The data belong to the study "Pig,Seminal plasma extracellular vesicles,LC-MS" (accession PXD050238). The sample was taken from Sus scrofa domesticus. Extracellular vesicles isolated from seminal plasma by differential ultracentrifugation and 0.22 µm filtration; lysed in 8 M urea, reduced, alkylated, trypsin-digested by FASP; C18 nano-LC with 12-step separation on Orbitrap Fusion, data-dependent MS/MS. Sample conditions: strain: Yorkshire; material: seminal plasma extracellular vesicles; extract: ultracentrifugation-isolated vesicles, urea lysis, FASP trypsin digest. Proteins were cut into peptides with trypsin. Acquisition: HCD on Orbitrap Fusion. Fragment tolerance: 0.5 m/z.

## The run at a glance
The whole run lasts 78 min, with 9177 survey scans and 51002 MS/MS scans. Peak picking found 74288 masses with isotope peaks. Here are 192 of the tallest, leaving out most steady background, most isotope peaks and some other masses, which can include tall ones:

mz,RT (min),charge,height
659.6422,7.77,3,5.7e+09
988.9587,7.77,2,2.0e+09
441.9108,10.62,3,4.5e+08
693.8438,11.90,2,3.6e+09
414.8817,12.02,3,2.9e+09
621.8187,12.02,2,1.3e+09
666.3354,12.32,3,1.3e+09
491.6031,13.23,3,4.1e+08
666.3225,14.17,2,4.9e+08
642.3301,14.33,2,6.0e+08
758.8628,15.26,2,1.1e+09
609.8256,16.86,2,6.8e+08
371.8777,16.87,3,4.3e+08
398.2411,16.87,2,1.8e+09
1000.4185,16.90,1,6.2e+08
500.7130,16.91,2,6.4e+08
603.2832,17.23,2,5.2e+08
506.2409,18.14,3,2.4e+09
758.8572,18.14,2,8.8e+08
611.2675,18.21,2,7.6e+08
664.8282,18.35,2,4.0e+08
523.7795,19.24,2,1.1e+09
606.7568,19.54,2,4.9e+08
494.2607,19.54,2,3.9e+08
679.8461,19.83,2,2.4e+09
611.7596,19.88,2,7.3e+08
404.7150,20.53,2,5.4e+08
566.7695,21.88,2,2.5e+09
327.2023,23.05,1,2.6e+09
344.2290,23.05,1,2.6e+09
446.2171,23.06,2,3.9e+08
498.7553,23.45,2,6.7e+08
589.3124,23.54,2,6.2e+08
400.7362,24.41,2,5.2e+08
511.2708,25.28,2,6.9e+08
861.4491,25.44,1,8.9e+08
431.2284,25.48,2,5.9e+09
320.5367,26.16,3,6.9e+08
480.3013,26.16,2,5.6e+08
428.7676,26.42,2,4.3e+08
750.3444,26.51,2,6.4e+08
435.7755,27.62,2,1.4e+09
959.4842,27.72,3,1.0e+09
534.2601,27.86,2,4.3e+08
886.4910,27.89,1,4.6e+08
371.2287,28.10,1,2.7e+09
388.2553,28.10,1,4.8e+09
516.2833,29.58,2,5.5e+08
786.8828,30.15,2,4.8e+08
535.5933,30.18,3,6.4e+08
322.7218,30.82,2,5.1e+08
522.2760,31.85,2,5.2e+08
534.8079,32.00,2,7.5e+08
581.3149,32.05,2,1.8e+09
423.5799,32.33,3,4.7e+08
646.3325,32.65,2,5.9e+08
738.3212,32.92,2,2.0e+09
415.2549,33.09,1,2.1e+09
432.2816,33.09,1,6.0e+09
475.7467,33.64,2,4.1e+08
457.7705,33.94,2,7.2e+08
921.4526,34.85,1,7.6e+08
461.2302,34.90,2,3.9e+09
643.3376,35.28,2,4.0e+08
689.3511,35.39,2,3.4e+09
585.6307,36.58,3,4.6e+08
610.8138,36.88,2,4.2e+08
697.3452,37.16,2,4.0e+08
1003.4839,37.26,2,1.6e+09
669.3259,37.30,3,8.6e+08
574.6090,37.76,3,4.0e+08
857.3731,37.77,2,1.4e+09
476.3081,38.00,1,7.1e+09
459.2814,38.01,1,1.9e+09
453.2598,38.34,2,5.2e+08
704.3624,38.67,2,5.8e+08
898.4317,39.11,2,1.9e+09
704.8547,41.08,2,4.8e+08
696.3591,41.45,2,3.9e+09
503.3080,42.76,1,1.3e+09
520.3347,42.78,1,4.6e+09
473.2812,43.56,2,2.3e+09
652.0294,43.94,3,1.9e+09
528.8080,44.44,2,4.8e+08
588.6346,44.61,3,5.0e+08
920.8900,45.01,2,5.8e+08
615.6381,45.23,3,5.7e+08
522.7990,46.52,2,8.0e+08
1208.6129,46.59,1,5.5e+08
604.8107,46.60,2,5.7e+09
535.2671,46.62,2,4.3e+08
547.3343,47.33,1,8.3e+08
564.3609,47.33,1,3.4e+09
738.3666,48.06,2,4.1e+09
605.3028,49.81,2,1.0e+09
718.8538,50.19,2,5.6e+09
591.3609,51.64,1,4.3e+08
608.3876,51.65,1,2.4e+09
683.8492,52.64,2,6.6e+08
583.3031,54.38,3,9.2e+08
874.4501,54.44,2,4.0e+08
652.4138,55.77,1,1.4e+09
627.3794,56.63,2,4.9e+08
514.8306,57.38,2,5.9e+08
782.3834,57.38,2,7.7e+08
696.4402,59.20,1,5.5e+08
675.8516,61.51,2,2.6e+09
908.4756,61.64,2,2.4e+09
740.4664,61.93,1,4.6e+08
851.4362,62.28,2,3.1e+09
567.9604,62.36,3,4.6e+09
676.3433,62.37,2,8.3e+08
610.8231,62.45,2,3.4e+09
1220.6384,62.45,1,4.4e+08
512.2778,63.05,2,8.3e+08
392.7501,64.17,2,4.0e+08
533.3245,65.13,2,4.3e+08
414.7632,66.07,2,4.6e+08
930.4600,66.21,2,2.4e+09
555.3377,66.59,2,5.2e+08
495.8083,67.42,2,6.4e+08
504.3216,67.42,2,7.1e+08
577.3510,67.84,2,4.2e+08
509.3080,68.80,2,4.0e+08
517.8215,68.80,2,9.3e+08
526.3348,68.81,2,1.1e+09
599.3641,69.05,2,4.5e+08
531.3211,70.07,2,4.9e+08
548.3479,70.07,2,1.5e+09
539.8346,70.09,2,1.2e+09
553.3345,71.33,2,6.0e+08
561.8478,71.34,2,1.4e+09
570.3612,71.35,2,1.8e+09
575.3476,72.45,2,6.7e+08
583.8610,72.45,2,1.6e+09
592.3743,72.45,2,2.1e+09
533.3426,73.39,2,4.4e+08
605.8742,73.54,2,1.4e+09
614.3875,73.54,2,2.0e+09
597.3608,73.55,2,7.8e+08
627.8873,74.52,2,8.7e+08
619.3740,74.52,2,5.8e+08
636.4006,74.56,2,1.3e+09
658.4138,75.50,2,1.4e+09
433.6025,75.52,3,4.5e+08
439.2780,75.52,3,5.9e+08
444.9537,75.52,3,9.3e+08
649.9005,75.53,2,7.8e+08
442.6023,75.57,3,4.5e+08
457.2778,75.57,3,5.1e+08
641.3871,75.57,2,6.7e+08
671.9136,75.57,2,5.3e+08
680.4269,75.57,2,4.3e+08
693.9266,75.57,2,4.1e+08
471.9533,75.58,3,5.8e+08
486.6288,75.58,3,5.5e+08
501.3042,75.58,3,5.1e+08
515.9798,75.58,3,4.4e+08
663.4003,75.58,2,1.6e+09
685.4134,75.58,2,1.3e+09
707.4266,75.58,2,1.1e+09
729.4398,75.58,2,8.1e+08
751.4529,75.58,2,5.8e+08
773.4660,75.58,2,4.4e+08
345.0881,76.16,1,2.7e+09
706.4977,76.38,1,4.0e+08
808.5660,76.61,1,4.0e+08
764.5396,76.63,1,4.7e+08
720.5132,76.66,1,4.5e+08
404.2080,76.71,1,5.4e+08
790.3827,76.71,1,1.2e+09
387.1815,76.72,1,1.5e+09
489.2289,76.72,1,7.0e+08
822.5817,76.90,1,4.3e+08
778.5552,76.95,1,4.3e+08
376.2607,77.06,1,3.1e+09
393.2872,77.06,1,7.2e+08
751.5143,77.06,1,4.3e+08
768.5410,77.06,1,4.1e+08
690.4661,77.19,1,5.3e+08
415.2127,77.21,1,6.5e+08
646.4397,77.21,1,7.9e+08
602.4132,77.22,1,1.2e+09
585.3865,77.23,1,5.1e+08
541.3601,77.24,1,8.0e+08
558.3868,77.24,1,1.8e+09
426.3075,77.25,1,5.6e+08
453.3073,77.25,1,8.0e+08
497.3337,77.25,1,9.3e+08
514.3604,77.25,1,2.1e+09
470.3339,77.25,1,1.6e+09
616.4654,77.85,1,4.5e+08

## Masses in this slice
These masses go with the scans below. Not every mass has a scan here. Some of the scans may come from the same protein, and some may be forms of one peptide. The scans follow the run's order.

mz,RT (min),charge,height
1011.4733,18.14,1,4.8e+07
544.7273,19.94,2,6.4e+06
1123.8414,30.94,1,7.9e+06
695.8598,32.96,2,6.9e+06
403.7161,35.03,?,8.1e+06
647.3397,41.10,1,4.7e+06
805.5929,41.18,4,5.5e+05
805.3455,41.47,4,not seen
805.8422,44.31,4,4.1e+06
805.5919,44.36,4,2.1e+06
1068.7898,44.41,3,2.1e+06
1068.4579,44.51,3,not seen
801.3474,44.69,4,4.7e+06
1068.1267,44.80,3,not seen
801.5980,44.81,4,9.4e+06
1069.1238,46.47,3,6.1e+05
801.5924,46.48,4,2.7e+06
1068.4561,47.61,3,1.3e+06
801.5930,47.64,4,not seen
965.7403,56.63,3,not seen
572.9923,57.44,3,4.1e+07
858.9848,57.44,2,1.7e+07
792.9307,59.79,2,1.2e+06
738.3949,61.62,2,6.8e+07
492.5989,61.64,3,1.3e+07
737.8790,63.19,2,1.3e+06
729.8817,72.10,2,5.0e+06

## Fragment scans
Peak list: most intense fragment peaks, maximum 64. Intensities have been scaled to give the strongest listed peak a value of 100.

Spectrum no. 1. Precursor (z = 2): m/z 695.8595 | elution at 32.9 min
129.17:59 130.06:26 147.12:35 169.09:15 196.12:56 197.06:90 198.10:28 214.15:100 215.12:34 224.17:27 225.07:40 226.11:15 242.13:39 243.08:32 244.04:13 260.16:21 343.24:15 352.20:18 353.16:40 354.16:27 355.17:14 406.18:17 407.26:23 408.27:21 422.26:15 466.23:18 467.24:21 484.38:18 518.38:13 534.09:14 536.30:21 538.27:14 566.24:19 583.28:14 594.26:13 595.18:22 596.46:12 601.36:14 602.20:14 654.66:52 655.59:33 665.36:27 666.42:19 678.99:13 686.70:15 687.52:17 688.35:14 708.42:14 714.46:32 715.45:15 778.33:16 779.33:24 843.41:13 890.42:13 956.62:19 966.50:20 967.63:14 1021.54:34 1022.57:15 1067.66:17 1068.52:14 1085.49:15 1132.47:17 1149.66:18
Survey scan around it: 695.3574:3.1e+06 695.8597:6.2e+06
Peaks accounted for: nothing assigned
Potential peptides: no reliable match

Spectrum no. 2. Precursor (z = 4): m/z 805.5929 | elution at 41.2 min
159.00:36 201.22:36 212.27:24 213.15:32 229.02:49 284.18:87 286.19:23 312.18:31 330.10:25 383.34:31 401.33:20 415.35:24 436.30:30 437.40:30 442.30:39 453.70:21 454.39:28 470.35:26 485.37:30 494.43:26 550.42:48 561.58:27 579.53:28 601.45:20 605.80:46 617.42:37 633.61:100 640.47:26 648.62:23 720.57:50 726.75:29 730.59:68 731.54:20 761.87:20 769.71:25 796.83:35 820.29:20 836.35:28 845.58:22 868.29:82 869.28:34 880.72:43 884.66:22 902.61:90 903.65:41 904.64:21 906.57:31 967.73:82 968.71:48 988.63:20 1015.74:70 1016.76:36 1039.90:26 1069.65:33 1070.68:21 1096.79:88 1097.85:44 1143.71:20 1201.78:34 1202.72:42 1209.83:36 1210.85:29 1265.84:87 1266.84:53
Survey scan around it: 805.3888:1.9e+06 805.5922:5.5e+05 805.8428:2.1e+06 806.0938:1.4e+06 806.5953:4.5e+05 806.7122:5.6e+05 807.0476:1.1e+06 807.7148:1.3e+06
Peaks accounted for: 212.27 is y3²⁺ | 617.42 is b5 | 633.61 is y10²⁺ | 640.47 is y5 | 726.75 is y11²⁺ | 730.59 is b6 | 731.54 is b6 iso1 | 769.71 is y6 | 845.58 is b7 | 868.29 is y14²⁺ | 884.66 is b8-H2O | 902.61 is b8 | 903.65 is b8 iso1 | 906.57 is y7 | 1015.74 is b9 | 1016.76 is b9 iso1 | 1069.65 is y8 | 1070.68 is y8 iso1 | 1143.71 is b10 | 1265.84 is y10 | 1266.84 is y10 iso1
Potential peptides:
- GFC(cam)HDLN(deam)GIQGGNNPDAWPVYHEGC(cam)M(ox)EK - 90%

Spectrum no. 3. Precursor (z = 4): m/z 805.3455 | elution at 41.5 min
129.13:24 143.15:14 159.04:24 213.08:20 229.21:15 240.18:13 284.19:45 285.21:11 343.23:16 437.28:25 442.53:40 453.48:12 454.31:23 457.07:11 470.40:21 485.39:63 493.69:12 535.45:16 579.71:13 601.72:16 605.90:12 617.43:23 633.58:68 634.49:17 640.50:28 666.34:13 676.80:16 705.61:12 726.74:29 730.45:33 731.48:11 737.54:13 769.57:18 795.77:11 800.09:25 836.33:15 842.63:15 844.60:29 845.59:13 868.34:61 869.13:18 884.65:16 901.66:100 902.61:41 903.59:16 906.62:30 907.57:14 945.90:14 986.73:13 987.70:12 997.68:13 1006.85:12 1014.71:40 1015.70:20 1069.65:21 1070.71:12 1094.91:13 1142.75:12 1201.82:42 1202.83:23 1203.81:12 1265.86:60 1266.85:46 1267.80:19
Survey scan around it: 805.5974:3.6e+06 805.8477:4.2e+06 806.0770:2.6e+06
Relative to scan 2, this peptide measures about 0.99 Da lighter. Shared peaks include that scan's y5, y6, y7, y8, y10, y10²⁺, y11²⁺ and y14²⁺.
Peaks accounted for: 535.45 is y8²⁺ | 617.43 is b5 | 633.58 is y10²⁺ | 640.50 is y5 | 726.74 is y11²⁺ | 730.45 is b6 | 731.48 is b6 iso1 | 769.57 is y6 | 844.60 is b7 | 845.59 is b7 iso1 | 868.34 is y14²⁺ | 884.65 is b17²⁺ or b8-NH3 | 901.66 is b8 | 902.61 is b8 iso1 | 906.62 is y7 | 907.57 is y7 iso1 | 997.68 is b9-NH3 | 1014.71 is b9 | 1015.70 is b9 iso1 | 1069.65 is y8 | 1070.71 is y8 iso1 | 1142.75 is b10 | 1265.86 is y10 | 1266.85 is y10 iso1
Potential peptides:
- GFC(cam)HDLNGIQGGNNPDAWPVYHEGC(cam)M(ox)EK - 90%

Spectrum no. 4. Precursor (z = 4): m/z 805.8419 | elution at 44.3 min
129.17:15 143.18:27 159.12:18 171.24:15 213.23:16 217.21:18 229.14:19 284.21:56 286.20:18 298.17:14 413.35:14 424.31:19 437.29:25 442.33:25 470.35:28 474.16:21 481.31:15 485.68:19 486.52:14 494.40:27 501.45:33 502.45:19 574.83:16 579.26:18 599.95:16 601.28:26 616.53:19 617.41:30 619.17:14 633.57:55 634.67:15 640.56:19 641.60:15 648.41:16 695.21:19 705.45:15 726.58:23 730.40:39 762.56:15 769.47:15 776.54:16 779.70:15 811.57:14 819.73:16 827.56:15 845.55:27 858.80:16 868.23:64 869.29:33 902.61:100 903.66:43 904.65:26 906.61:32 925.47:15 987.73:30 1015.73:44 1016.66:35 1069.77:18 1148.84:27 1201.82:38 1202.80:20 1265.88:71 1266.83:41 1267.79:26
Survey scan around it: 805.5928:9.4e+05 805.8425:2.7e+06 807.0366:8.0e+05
Peaks accounted for: 579.26 is y14³⁺ | 617.41 is b5 | 633.57 is y10²⁺ | 640.56 is y5 | 726.58 is y11²⁺ | 730.40 is b6 | 769.47 is y6 | 819.73 is y13²⁺ | 827.56 is b7-H2O | 845.55 is b7 | 868.23 is y14²⁺ | 902.61 is b8 | 903.66 is b8 iso1 | 906.61 is y7 | 1015.73 is b9 | 1016.66 is b9 iso1 | 1069.77 is y8 | 1148.84 is b21-H2O²⁺ | 1265.88 is y10 | 1266.83 is y10 iso1
Potential peptides:
- GFC(cam)HDLN(deam)GIQGGNNPDAWPVYHEGC(cam)M(ox)EK via the M+1 peak - 80%
- GFC(cam)HDLN(deam)GIQGGNN(deam)PDAWPVYHEGC(cam)M(ox)EK - 5%

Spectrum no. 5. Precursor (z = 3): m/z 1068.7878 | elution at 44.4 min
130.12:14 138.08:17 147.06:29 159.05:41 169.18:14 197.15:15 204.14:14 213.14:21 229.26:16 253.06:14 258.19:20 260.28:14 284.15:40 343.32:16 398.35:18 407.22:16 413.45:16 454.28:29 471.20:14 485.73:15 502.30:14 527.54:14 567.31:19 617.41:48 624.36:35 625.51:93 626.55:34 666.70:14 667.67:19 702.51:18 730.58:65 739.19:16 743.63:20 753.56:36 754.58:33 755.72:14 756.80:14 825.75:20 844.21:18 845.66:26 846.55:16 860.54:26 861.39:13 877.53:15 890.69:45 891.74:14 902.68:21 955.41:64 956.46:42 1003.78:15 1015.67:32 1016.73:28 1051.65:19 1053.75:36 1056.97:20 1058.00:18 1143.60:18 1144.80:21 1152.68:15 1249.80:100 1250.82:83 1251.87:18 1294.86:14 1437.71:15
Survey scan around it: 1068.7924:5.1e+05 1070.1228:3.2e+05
Peaks accounted for: 159.05 is imm W | 407.22 is y3 | 502.30 is b4 | 527.54 is y8²⁺ | 567.31 is y4 | 617.41 is b5 | 624.36 is y5 | 625.51 is y10²⁺ | 702.51 is a6 | 730.58 is b6 | 743.63 is b14²⁺ | 753.56 is y6 | 825.75 is y22³⁺ | 845.66 is b7 | 846.55 is b7 iso1 | 890.69 is y7 | 891.74 is y7 iso1 | 902.68 is b8 | 1015.67 is b9 | 1053.75 is y8 | 1143.60 is b10 | 1152.68 is y9 | 1249.80 is y10 | 1250.82 is y10 iso1
Potential peptides:
- GFC(cam)HDLN(deam)GIQGGNNPDAWPVYHEGC(cam)MEK via the M+1 peak - 75%
- GFC(cam)HDLN(deam)GIQGGN(deam)NPDAWPVYHEGC(cam)MEK - 5%

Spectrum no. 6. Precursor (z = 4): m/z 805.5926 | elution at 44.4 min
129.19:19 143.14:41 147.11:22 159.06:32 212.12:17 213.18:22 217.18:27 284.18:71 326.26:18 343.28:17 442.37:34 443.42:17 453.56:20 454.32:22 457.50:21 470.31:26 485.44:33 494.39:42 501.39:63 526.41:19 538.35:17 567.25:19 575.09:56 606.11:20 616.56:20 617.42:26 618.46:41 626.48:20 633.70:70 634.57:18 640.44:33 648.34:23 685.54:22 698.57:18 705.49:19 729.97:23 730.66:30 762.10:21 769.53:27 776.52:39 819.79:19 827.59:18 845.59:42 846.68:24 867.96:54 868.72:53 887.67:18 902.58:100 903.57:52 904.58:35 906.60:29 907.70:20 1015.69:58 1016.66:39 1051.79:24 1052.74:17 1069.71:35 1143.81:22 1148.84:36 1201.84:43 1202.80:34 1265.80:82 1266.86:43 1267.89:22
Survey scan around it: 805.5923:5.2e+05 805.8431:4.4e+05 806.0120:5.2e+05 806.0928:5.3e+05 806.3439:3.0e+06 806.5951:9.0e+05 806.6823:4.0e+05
The same precursor as scan 2, but 3 min later. Recurring here: that scan's b10, y5, y6, y7, y8, y10, y10²⁺ and y14²⁺.
Peaks accounted for: 617.42 is b5 | 633.70 is y10²⁺ | 640.44 is y5 | 730.66 is b6 | 762.10 is y12²⁺ | 769.53 is y6 | 819.79 is y13²⁺ | 827.59 is b7-H2O | 845.59 is b7 | 846.68 is b7 iso1 | 867.96 is y14²⁺ | 902.58 is b8 | 903.57 is b8 iso1 | 906.60 is y7 | 907.70 is y7 iso1 | 1015.69 is b9 | 1016.66 is b9 iso1 | 1069.71 is y8 | 1143.81 is b10 | 1148.84 is b21-H2O²⁺ | 1265.80 is y10 | 1266.86 is y10 iso1
Potential peptides:
- GFC(cam)HDLN(deam)GIQGGNNPDAWPVYHEGC(cam)M(ox)EK - 90%

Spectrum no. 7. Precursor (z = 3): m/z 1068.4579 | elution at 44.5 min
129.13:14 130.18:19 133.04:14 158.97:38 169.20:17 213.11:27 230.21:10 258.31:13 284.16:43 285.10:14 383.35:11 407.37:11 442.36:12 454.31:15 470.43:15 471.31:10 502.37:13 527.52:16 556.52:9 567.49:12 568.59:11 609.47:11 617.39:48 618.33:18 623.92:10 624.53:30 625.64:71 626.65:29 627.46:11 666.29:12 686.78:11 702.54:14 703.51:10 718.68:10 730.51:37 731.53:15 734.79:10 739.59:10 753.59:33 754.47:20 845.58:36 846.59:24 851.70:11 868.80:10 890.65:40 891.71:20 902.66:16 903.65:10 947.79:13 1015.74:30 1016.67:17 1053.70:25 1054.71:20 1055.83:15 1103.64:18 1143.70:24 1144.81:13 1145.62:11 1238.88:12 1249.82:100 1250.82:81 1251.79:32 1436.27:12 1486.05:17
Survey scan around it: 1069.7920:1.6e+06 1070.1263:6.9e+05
Against scan 6, the neutral mass is about 15.99 Da lighter. Recurring here: that scan's b5, b6, b7, b8, b9 and b10. Moved by the same mass: that scan's y5 to 624.53, y6 to 753.59, y7 to 890.65, y8 to 1053.70, y10 to 1249.82.
Peaks accounted for: 258.31 is y2-H2O | 407.37 is y3 | 502.37 is b4 | 527.52 is y8²⁺ | 567.49 is y4 | 617.39 is b5 | 618.33 is b5 iso1 | 624.53 is y5 | 625.64 is y10²⁺ | 686.78 is b13²⁺ | 702.54 is a6 | 718.68 is y11²⁺ | 730.51 is b6 | 731.53 is b6 iso1 | 734.79 is b14-H2O²⁺ | 753.59 is y6 | 754.47 is y6 iso1 | 845.58 is b7 | 846.59 is b7 iso1 | 890.65 is y7 | 891.71 is y7 iso1 | 902.66 is b8 | 903.65 is b8 iso1 | 1015.74 is b9 | 1016.67 is b9 iso1 | 1053.70 is y8 | 1054.71 is y8 iso1 | 1143.70 is b10 | 1144.81 is b10 iso1 | 1249.82 is y10 | 1250.82 is y10 iso1
Potential peptides:
- GFC(cam)HDLN(deam)GIQGGNNPDAWPVYHEGC(cam)MEK - 95%

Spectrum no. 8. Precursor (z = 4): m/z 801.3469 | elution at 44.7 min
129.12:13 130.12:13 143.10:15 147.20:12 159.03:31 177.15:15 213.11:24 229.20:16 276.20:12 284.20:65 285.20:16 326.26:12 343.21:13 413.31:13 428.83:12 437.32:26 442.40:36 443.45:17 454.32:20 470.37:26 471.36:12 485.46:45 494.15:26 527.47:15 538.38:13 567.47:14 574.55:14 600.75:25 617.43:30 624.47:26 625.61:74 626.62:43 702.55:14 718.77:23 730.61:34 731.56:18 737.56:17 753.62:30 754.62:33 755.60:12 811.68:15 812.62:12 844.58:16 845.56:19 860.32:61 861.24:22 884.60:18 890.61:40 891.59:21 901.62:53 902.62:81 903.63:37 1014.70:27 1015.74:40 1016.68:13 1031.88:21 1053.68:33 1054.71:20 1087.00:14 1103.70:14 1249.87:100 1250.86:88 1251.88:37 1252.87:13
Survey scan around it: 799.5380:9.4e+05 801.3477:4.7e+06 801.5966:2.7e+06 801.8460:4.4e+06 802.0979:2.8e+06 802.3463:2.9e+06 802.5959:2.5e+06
Compared with scan 7, this peptide measures about 0.99 Da lighter. The peaks in common include scan 7's y5, y6, y7, y8, y8²⁺, y10, y10²⁺ and y11²⁺.
Peaks accounted for: 147.20 is y1 | 527.47 is y8²⁺ | 567.47 is y4 | 600.75 is b11²⁺ | 617.43 is b5 | 624.47 is y5 | 625.61 is y10²⁺ | 702.55 is a6 | 718.77 is y11²⁺ | 730.61 is b6 or y19³⁺ | 753.62 is y6 | 844.58 is b7 | 860.32 is y14²⁺ | 884.60 is b17²⁺ or b8-NH3 | 890.61 is y7 | 891.59 is y7 iso1 | 901.62 is b8 | 1014.70 is b9 | 1053.68 is y8 | 1054.71 is y8 iso1 | 1249.87 is y10 | 1250.86 is y10 iso1
Potential peptides:
- GFC(cam)HDLNGIQGGNNPDAWPVYHEGC(cam)MEK - 99%

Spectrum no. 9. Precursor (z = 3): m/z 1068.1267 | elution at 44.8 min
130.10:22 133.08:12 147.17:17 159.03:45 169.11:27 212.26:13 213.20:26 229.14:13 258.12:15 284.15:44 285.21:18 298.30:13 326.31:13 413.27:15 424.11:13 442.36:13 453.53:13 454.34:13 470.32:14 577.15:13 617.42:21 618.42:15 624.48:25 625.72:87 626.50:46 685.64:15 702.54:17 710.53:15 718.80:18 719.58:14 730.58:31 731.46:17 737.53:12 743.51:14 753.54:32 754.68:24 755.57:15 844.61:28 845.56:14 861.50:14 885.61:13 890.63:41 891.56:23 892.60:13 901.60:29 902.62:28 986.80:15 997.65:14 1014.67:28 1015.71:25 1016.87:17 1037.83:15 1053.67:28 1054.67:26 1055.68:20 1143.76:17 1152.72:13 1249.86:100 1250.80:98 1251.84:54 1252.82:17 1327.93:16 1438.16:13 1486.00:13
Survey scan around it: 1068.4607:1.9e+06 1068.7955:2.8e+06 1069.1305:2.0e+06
Same neutral mass as scan 8, at another charge and at about the same time. Recurring here: that scan's b9, y5, y6, y7, y8, y10, y10²⁺ and y11²⁺.
Peaks accounted for: 577.15 is y9²⁺ | 617.42 is b5 | 624.48 is y5 | 625.72 is y10²⁺ | 702.54 is a6 | 718.80 is y11²⁺ | 730.58 is b6 | 731.46 is b6 iso1 | 753.54 is y6 | 844.61 is b7 | 845.56 is b7 iso1 | 890.63 is y7 | 891.56 is y7 iso1 | 901.60 is b8 | 997.65 is b9-NH3 | 1014.67 is b9 | 1053.67 is y8 | 1152.72 is y9 | 1249.86 is y10 | 1250.80 is y10 iso1
Potential peptides:
- GFC(cam)HDLNGIQGGNNPDAWPVYHEGC(cam)MEK - 99%

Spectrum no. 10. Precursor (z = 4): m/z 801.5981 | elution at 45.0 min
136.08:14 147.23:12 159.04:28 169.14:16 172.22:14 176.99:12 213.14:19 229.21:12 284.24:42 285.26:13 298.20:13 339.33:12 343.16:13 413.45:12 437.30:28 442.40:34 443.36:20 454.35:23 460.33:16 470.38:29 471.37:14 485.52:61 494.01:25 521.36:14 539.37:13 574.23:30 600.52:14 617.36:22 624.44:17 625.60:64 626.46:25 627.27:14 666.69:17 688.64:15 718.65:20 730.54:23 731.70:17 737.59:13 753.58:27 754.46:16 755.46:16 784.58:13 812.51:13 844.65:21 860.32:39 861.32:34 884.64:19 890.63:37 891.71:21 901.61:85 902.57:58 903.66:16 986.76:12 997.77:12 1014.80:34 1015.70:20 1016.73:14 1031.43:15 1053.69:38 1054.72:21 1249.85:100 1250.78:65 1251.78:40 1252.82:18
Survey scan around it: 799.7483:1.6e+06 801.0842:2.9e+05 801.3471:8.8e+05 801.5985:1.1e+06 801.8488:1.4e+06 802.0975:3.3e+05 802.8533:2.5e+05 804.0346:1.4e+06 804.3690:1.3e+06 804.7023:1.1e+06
Peaks accounted for: 147.23 is y1 | 600.52 is b11²⁺ | 617.36 is b5 | 624.44 is y5 | 625.60 is y10²⁺ | 718.65 is y11²⁺ | 730.54 is b6 | 753.58 is y6 | 754.46 is y6 iso1 | 844.65 is b7 | 860.32 is y14²⁺ | 884.64 is b17²⁺ or b8-NH3 | 890.63 is y7 | 891.71 is y7 iso1 | 901.61 is b8 | 902.57 is b8 iso1 | 997.77 is b9-NH3 | 1014.80 is b9 | 1015.70 is b9 iso1 | 1031.43 is y18²⁺ | 1053.69 is y8 | 1054.72 is y8 iso1 | 1249.85 is y10 | 1250.78 is y10 iso1
Potential peptides:
- GFC(cam)HDLNGIQGGNNPDAWPVYHEGC(cam)MEK via the M+1 peak - 95%

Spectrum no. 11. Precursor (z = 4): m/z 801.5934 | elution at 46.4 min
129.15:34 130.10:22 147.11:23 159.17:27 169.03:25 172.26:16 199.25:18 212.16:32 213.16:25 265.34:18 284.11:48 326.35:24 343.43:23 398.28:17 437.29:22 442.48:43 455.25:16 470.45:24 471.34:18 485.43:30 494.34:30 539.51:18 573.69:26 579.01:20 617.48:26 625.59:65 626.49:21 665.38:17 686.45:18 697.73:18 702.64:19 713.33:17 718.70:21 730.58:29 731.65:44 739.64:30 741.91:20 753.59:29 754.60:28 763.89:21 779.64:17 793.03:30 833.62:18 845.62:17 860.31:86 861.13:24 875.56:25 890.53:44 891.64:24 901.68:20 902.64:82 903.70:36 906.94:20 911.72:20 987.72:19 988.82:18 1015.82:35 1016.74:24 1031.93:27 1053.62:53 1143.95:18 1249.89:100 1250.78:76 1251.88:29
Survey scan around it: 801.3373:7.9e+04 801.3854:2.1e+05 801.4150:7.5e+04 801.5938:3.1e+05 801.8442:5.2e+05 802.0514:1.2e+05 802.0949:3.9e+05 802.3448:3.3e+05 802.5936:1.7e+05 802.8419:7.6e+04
The same neutral mass as scan 7, at another charge, but 2 min later. Shared peaks include that scan's b9, b13²⁺, y6, y7, y8, y10, y10²⁺ and y11²⁺.
Peaks accounted for: 617.48 is b5 | 625.59 is y10²⁺ | 686.45 is b13²⁺ | 718.70 is y11²⁺ | 730.58 is b6 | 753.59 is y6 | 845.62 is b7 | 860.31 is y14²⁺ | 890.53 is y7 | 891.64 is y7 iso1 | 901.68 is y24³⁺ | 902.64 is b8 | 903.70 is b8 iso1 | 987.72 is a9 | 1015.82 is b9 | 1016.74 is b9 iso1 | 1053.62 is y8 | 1249.89 is y10 | 1250.78 is y10 iso1
Potential peptides:
- GFC(cam)HDLN(deam)GIQGGNNPDAWPVYHEGC(cam)MEK - 80%

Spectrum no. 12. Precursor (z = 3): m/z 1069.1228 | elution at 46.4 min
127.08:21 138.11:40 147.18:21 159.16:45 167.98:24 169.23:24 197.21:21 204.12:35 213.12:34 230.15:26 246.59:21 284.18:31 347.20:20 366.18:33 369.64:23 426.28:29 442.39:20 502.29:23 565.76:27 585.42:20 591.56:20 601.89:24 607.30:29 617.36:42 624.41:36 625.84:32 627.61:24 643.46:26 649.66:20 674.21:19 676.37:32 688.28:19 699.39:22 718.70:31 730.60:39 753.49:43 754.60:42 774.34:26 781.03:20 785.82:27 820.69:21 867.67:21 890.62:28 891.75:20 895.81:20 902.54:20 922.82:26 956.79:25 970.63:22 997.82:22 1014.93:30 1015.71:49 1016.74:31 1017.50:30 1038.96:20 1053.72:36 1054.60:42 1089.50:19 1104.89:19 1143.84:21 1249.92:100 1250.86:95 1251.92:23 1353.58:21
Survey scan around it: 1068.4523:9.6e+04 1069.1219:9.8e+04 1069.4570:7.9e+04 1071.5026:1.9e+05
Peaks accounted for: 147.18 is y1 | 159.16 is imm W | 502.29 is b4 | 617.36 is b5 | 624.41 is y5 | 718.70 is y11²⁺ | 730.60 is b6 | 753.49 is y6 | 890.62 is y7 | 891.75 is y7 iso1 | 902.54 is b8 | 1015.71 is b9 | 1016.74 is b9 iso1 | 1053.72 is y8 | 1143.84 is b10 | 1249.92 is y10 | 1250.86 is y10 iso1
Potential peptides:
- GFC(cam)HDLN(deam)GIQGGNNPDAWPVYHEGC(cam)MEK via the M+2 peak - 85%

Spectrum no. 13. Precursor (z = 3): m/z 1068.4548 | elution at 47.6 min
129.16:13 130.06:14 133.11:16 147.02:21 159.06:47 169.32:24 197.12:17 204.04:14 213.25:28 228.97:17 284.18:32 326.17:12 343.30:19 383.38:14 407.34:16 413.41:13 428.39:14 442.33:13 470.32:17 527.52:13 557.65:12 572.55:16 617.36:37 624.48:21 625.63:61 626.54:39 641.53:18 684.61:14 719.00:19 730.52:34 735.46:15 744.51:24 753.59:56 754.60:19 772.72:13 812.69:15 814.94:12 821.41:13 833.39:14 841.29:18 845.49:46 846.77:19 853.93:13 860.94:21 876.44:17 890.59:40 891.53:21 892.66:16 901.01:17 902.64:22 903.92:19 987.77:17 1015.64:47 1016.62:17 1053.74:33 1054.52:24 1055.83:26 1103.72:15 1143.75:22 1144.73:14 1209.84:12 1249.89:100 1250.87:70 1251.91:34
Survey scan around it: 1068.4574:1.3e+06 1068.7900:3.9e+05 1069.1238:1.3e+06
Same precursor as scan 7, but 3 min later. Recurring here: scan 7's y3, y5, y6, y7, y8, y8²⁺, y10 and y10²⁺.
Peaks accounted for: 159.06 is imm W | 407.34 is y3 | 527.52 is y8²⁺ | 572.55 is b10²⁺ | 617.36 is b5 | 624.48 is y5 | 625.63 is y10²⁺ | 730.52 is b6 | 735.46 is y6-H2O | 753.59 is y6 | 754.60 is y6 iso1 | 845.49 is b7 | 890.59 is y7 | 891.53 is y7 iso1 | 902.64 is b8 | 1015.64 is b9 | 1016.62 is b9 iso1 | 1053.74 is y8 | 1143.75 is b10 | 1144.73 is b10 iso1 | 1249.89 is y10 | 1250.87 is y10 iso1
Potential peptides:
- GFC(cam)HDLN(deam)GIQGGNNPDAWPVYHEGC(cam)MEK - 95%

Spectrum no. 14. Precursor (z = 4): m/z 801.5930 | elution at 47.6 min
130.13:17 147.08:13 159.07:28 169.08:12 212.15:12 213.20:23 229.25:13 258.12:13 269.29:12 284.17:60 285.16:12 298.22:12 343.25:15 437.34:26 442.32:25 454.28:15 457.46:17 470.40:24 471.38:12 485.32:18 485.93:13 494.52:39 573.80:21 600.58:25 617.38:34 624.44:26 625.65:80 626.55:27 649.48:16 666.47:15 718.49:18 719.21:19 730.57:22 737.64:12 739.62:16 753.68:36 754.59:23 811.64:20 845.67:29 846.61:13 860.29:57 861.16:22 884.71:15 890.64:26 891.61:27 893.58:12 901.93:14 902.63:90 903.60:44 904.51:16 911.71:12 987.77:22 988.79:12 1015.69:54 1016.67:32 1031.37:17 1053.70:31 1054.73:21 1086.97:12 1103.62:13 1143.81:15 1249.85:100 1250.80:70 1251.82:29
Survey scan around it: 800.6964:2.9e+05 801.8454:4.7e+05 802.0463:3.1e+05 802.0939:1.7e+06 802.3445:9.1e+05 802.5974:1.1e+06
Same neutral mass as scan 13, in a different charge state and at about the same time. The peaks in common include that scan's b9, b10, y5, y6, y7, y8, y10 and y10²⁺.
Peaks accounted for: 617.38 is b5 | 624.44 is y5 | 625.65 is y10²⁺ | 730.57 is b6 | 753.68 is y6 | 754.59 is y6 iso1 | 811.64 is y13²⁺ | 845.67 is b7 | 846.61 is b7 iso1 | 860.29 is y14²⁺ | 890.64 is y7 | 902.63 is b8 | 903.60 is b8 iso1 | 1015.69 is b9 | 1016.67 is b9 iso1 | 1031.37 is y18²⁺ | 1053.70 is y8 | 1054.73 is y8 iso1 | 1143.81 is b10 | 1249.85 is y10 | 1250.80 is y10 iso1
Potential peptides:
- GFC(cam)HDLN(deam)GIQGGNNPDAWPVYHEGC(cam)MEK - 90%

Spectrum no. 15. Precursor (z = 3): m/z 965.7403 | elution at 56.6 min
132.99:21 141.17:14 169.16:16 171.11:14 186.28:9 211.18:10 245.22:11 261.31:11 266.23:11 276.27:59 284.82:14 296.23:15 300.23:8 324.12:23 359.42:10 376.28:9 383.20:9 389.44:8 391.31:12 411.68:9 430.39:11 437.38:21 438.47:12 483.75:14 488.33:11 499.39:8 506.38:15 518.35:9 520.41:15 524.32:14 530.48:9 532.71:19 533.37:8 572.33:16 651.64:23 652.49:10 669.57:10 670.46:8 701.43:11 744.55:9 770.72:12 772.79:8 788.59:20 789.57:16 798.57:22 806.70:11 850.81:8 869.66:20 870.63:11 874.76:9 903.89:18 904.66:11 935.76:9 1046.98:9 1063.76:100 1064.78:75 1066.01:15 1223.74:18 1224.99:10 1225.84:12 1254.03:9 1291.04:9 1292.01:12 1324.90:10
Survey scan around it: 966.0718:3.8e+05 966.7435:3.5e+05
Peaks accounted for: nothing assigned
Potential peptides: none found

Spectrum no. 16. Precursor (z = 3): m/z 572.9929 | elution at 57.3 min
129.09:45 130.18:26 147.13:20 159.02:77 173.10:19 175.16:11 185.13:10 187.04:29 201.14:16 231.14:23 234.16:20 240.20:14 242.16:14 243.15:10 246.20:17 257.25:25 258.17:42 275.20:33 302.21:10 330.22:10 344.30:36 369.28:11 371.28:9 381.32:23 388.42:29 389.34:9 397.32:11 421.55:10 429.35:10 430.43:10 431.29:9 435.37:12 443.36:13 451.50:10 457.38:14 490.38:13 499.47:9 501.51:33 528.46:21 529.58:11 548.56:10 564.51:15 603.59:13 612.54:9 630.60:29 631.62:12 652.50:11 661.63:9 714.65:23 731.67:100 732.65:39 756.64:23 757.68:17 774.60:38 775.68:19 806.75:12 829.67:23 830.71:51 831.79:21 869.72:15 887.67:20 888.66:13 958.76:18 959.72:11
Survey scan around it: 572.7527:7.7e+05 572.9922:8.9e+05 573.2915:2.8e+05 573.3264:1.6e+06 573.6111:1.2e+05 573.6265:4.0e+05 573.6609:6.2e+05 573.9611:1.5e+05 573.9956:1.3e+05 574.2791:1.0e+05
Peaks accounted for: 275.20 is y2 | 344.30 is b6²⁺ | 388.42 is y3 | 389.34 is y3 iso1 | 499.47 is b4 | 501.51 is y4 | 612.54 is b5-H2O or y5-H2O | 630.60 is y5 | 631.62 is y5 iso1 | 731.67 is y6 | 732.65 is y6 iso1 | 774.60 is b7 | 775.68 is b7 iso1 | 830.71 is y7 | 831.79 is y7 iso1 | 887.67 is b8 | 888.66 is b8 iso1
Potential peptides:
- LKQEMGSIVTELIQK - 99%

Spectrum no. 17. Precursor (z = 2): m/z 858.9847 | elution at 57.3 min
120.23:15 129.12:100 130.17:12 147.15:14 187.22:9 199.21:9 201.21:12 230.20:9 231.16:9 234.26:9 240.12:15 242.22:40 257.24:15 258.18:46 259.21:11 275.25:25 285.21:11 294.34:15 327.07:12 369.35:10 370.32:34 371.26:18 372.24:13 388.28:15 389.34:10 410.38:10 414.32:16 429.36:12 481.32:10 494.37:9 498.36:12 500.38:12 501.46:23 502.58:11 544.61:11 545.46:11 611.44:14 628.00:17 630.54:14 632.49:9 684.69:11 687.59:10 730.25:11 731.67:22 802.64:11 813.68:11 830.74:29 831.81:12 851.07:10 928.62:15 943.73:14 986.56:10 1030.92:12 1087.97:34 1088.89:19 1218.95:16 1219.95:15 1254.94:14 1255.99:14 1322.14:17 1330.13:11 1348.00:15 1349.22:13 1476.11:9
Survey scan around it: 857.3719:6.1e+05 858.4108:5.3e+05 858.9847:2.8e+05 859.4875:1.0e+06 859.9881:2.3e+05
Same neutral mass as scan 16, in a different charge state and at about the same time. The peaks in common include that scan's y2, y3, y4, y6 and y7.
Peaks accounted for: 129.12 is y1-H2O | 147.15 is y1 | 242.22 is b2 | 275.25 is y2 | 370.32 is b3 | 388.28 is y3 | 501.46 is y4 | 544.61 is y10²⁺ or b10²⁺ | 630.54 is b5 or y5 | 687.59 is b6 | 731.67 is y6 | 802.64 is y14²⁺ | 813.68 is y7-NH3 | 830.74 is y7 | 831.81 is y7 iso1 | 943.73 is y8 | 986.56 is b9 | 1030.92 is y9 | 1087.97 is y10 | 1088.89 is y10 iso1 | 1218.95 is y11 | 1219.95 is y11 iso1 | 1348.00 is y12 | 1476.11 is y13
Potential peptides:
- LKQEMGSIVTELIQK - 99%

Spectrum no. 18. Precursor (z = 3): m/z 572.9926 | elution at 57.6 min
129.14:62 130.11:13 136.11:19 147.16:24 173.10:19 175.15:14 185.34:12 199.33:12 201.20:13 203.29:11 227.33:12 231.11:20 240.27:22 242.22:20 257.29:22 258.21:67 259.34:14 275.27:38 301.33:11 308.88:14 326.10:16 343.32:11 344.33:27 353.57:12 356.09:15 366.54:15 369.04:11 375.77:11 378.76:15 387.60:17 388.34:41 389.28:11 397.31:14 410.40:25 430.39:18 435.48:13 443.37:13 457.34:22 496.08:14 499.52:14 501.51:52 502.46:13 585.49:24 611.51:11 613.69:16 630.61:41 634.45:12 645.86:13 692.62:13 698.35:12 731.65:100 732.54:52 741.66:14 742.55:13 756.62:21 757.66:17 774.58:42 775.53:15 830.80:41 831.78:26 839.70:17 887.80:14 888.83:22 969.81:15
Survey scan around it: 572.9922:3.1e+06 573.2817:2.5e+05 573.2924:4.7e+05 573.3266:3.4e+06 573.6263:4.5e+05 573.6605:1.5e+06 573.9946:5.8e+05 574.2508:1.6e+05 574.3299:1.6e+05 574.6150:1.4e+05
The same precursor as scan 16 and at about the same time. Recurring here: scan 16's b7, b8, y2, y3, y4, y5, y6 and y7.
Peaks accounted for: 129.14 is y1-H2O | 147.16 is y1 | 242.22 is b2 | 257.29 is y2-H2O | 275.27 is y2 | 344.33 is b6²⁺ | 366.54 is y6²⁺ | 388.34 is y3 | 389.28 is y3 iso1 | 499.52 is b4 | 501.51 is y4 | 502.46 is y4 iso1 | 630.61 is y5 | 731.65 is y6 | 732.54 is y6 iso1 | 774.58 is b7 | 775.53 is b7 iso1 | 830.80 is y7 | 831.78 is y7 iso1 | 887.80 is b8
Potential peptides:
- LKQEMGSIVTELIQK - 99%

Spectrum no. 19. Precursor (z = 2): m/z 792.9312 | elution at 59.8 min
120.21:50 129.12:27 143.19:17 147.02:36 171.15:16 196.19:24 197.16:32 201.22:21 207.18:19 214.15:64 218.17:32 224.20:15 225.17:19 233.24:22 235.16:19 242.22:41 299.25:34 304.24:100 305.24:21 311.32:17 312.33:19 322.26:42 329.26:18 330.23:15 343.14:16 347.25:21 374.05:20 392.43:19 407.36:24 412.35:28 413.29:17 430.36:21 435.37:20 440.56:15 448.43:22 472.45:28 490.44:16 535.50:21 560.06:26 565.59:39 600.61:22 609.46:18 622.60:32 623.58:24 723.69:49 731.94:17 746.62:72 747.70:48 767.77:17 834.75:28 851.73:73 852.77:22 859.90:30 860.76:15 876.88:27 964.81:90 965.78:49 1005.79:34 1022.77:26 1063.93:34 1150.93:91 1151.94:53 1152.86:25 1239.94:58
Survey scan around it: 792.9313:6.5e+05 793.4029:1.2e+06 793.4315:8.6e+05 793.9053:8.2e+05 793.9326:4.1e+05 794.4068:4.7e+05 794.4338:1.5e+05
Peaks accounted for: 120.21 is imm F | 322.26 is b3 | 435.37 is b4 | 448.43 is y4 | 535.50 is y5 | 622.60 is y6 | 723.69 is y7 | 834.75 is a8 or y8-NH3 | 851.73 is y8 | 852.77 is y8 iso1 | 964.81 is y9 | 965.78 is y9 iso1 | 1022.77 is a10 | 1063.93 is y10 | 1150.93 is y11 | 1151.94 is y11 iso1
Potential peptides:
- SSFISVLQTSSTSLK - 99%

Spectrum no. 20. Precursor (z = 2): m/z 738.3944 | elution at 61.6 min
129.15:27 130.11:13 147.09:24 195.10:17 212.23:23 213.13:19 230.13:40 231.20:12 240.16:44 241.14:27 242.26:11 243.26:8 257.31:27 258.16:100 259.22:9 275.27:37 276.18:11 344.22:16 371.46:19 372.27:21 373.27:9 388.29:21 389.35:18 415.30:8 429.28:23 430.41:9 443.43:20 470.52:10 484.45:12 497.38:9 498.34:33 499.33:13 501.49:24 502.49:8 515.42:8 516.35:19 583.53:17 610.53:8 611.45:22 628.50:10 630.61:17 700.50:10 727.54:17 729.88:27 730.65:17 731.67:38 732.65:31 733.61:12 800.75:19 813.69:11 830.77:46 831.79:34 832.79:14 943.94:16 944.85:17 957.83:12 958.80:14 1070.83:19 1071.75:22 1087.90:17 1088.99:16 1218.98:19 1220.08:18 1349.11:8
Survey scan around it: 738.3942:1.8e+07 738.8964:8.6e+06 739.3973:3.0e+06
Compared with scan 17, the neutral mass is about 241.18 Da lighter. The peaks in common include that scan's y2, y3, y4, y6, y7, y8, y10 and y11.
Peaks accounted for: 129.15 is y1-H2O | 147.09 is y1 | 230.13 is a2 | 240.16 is b2-H2O | 257.31 is y2-H2O | 258.16 is b2 | 275.27 is y2 | 372.27 is b3-NH3 | 388.29 is y3 | 429.28 is b4-NH3 | 430.41 is b4-NH3 iso1 | 484.45 is y4-NH3 | 501.49 is y4 | 502.49 is y4 iso1 | 515.42 is b5-H2O | 516.35 is b5-NH3 | 628.50 is b6-H2O | 630.61 is y5 | 727.54 is b7-H2O | 731.67 is y6 | 830.77 is y7 | 943.94 is y8 | 1071.75 is b10-NH3 | 1087.90 is y10 | 1218.98 is y11 | 1220.08 is y11 iso1
Potential peptides:
- QEMGSIVTELIQK - 99%

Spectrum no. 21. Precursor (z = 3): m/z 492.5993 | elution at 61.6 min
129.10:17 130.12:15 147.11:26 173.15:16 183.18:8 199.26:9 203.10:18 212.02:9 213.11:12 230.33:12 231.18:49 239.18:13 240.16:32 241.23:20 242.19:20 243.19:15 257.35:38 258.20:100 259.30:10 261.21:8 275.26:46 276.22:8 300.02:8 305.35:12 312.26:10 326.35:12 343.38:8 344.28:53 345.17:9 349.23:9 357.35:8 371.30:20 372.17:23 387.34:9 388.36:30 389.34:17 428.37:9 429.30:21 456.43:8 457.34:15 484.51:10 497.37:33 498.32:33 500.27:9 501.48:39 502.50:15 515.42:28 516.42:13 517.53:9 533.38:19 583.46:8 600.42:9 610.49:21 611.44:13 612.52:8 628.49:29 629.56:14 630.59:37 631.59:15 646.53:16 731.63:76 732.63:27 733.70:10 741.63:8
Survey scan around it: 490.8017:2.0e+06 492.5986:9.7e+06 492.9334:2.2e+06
Same neutral mass as scan 20, at another charge and at about the same time. Shared peaks include scan 20's b2, y1, y2, y3, y4, y5 and y6.
Peaks accounted for: 147.11 is y1 | 230.33 is a2 | 240.16 is b2-H2O | 257.35 is y2-H2O | 258.20 is b2 | 275.26 is y2 | 371.30 is b3-H2O or y3-NH3 | 388.36 is y3 | 428.37 is b4-H2O | 429.30 is b4-NH3 | 501.48 is y4 | 502.50 is y4 iso1 | 533.38 is b5 | 630.59 is y5 | 631.59 is y5 iso1 | 646.53 is b6 | 731.63 is y6 | 732.63 is y6 iso1
Potential peptides:
- QEMGSIVTELIQK - 99%

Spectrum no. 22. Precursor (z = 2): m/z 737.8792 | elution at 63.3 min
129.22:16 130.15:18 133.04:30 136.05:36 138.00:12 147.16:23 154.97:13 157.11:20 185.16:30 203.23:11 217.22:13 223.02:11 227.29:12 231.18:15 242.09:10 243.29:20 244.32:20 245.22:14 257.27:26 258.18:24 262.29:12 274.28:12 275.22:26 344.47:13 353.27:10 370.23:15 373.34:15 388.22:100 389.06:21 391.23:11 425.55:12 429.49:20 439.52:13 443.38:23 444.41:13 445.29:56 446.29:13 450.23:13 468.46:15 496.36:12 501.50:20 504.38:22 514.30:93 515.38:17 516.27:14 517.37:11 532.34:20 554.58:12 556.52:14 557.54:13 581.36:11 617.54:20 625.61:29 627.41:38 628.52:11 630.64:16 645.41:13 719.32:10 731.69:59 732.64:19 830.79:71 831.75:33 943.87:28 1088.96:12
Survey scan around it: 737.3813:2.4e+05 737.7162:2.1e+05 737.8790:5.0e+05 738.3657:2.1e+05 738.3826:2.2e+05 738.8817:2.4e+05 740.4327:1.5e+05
Relative to scan 20, this peptide measures about 1.03 Da lighter. Shared peaks include scan 20's y1, y2, y4, y5, y6, y7 and y8.
Peaks accounted for: 129.22 is y1-H2O | 130.15 is y1-NH3 | 147.16 is y1 | 257.27 is y2-H2O | 275.22 is y2 | 370.23 is b3-H2O | 388.22 is b3 | 389.06 is b3 iso1 | 445.29 is b4 | 446.29 is b4 iso1 | 501.50 is y4 | 504.38 is a5 | 514.30 is b5-H2O | 532.34 is b5 | 627.41 is b6-H2O | 628.52 is b6-H2O iso1 | 630.64 is y5 | 645.41 is b6 | 731.69 is y6 | 732.64 is y6 iso1 | 830.79 is y7 | 831.75 is y7 iso1 | 943.87 is y8
Potential peptides:
- (pyro)-QEM(ox)GSIVTELIQK - 99%

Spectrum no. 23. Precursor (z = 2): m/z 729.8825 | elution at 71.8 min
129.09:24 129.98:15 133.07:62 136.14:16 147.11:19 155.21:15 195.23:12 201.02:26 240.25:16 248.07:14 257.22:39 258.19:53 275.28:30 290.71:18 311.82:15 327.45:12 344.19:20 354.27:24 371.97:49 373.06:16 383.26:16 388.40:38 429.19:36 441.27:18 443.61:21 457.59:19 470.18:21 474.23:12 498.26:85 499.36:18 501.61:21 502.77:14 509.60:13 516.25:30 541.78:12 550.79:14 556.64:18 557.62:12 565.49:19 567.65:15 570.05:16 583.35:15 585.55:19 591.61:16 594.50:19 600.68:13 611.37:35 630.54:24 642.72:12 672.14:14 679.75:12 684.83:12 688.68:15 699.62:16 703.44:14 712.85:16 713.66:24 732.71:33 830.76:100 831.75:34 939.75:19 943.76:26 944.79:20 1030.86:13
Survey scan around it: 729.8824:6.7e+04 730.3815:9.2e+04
Compared with scan 22, the neutral mass is about 15.99 Da lighter. Shared peaks include scan 22's y1, y2, y4, y5, y7 and y8. Moved by the same mass: that scan's b3 to 371.97, b4 to 429.19, b5 to 516.25.
Peaks accounted for: 147.11 is y1 | 257.22 is y2-H2O | 275.28 is y2 | 344.19 is a3 | 354.27 is b3-H2O | 371.97 is b3 | 373.06 is b3 iso1 | 388.40 is y3 | 429.19 is b4 | 498.26 is b5-H2O | 501.61 is y4 | 516.25 is b5 | 611.37 is b6-H2O | 630.54 is y5 | 830.76 is y7 | 831.75 is y7 iso1 | 943.76 is y8 | 1030.86 is y9
Potential peptides:
- (pyro)-QEMGSIVTELIQK - 99%

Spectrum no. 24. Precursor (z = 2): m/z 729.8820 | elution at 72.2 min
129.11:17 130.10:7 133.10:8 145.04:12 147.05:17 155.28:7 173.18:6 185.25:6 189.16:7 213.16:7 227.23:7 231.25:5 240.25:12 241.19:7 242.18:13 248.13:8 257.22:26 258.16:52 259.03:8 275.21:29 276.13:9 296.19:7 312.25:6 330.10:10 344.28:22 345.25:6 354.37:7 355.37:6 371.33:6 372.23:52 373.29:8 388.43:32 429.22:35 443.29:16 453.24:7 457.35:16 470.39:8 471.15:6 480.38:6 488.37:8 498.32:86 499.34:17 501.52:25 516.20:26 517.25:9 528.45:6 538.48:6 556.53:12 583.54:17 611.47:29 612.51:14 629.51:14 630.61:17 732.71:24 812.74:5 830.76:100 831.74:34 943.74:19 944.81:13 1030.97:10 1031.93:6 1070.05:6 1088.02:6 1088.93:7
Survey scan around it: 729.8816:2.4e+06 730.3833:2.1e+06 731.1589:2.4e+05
Same precursor as scan 23 and at about the same time. Recurring here: scan 23's y1, y2, y3, y4, y5, y7, y8 and y9.
Peaks accounted for: 129.11 is y1-H2O | 147.05 is y1 | 213.16 is a2 | 257.22 is y2-H2O | 275.21 is y2 | 344.28 is a3 | 354.37 is b3-H2O | 371.33 is y3-NH3 | 372.23 is b3 | 373.29 is b3 iso1 | 388.43 is y3 | 429.22 is b4 | 488.37 is a5 | 498.32 is b5-H2O | 501.52 is y4 | 516.20 is b5 or y9²⁺ | 611.47 is b6-H2O | 612.51 is b6-H2O iso1 | 629.51 is b6 | 630.61 is y5 | 830.76 is y7 | 831.74 is y7 iso1 | 943.74 is y8 | 944.81 is y8 iso1 | 1030.97 is y9 | 1031.93 is y9 iso1
Potential peptides:
- (pyro)-QEMGSIVTELIQK - 99%

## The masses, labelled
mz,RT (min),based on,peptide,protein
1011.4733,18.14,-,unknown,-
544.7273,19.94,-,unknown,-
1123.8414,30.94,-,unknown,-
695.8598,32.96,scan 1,unknown,-
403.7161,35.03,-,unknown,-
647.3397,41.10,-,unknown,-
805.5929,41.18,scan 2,GFC(cam)HDLN(deam)GIQGGNNPDAWPVYHEGC(cam)M(ox)EK,CD82
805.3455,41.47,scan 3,GFC(cam)HDLNGIQGGNNPDAWPVYHEGC(cam)M(ox)EK,CD82
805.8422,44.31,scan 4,GFC(cam)HDLN(deam)GIQGGNNPDAWPVYHEGC(cam)M(ox)EK via the M+1 peak (modification uncertain),CD82
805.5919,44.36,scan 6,GFC(cam)HDLN(deam)GIQGGNNPDAWPVYHEGC(cam)M(ox)EK,CD82
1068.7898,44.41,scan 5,GFC(cam)HDLN(deam)GIQGGNNPDAWPVYHEGC(cam)MEK via the M+1 peak (modification uncertain),CD82
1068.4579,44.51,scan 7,GFC(cam)HDLN(deam)GIQGGNNPDAWPVYHEGC(cam)MEK,CD82
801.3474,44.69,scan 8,GFC(cam)HDLNGIQGGNNPDAWPVYHEGC(cam)MEK,CD82
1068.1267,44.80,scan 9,GFC(cam)HDLNGIQGGNNPDAWPVYHEGC(cam)MEK,CD82
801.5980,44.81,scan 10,GFC(cam)HDLNGIQGGNNPDAWPVYHEGC(cam)MEK via the M+1 peak,CD82
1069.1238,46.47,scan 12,GFC(cam)HDLN(deam)GIQGGNNPDAWPVYHEGC(cam)MEK via the M+2 peak,CD82
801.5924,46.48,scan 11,GFC(cam)HDLN(deam)GIQGGNNPDAWPVYHEGC(cam)MEK (uncertain),"CD82, if the peptide is right"
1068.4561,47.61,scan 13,GFC(cam)HDLN(deam)GIQGGNNPDAWPVYHEGC(cam)MEK,CD82
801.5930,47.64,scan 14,GFC(cam)HDLN(deam)GIQGGNNPDAWPVYHEGC(cam)MEK,CD82
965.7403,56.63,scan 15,unknown,-
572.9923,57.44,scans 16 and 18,LKQEMGSIVTELIQK,CD82
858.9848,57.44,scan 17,LKQEMGSIVTELIQK,CD82
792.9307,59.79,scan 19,SSFISVLQTSSTSLK,CD82
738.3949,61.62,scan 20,QEMGSIVTELIQK,CD82
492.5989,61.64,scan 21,QEMGSIVTELIQK,CD82
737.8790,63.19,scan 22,(pyro)-QEM(ox)GSIVTELIQK,CD82
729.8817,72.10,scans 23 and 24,(pyro)-QEMGSIVTELIQK,CD82

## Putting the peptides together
- Scans 2, 3, 4, 5, 6, 7, 8, 9, 10, 12, 13, 14, 16, 17, 18, 19, 20, 21, 22, 23 and 24: 4 peptides of Tetraspanin (CD82, A0A8W4F916). These scans cover residues 63-77, 137-151 and 215-242 of its 290 residues. Scan 11 may belong here too.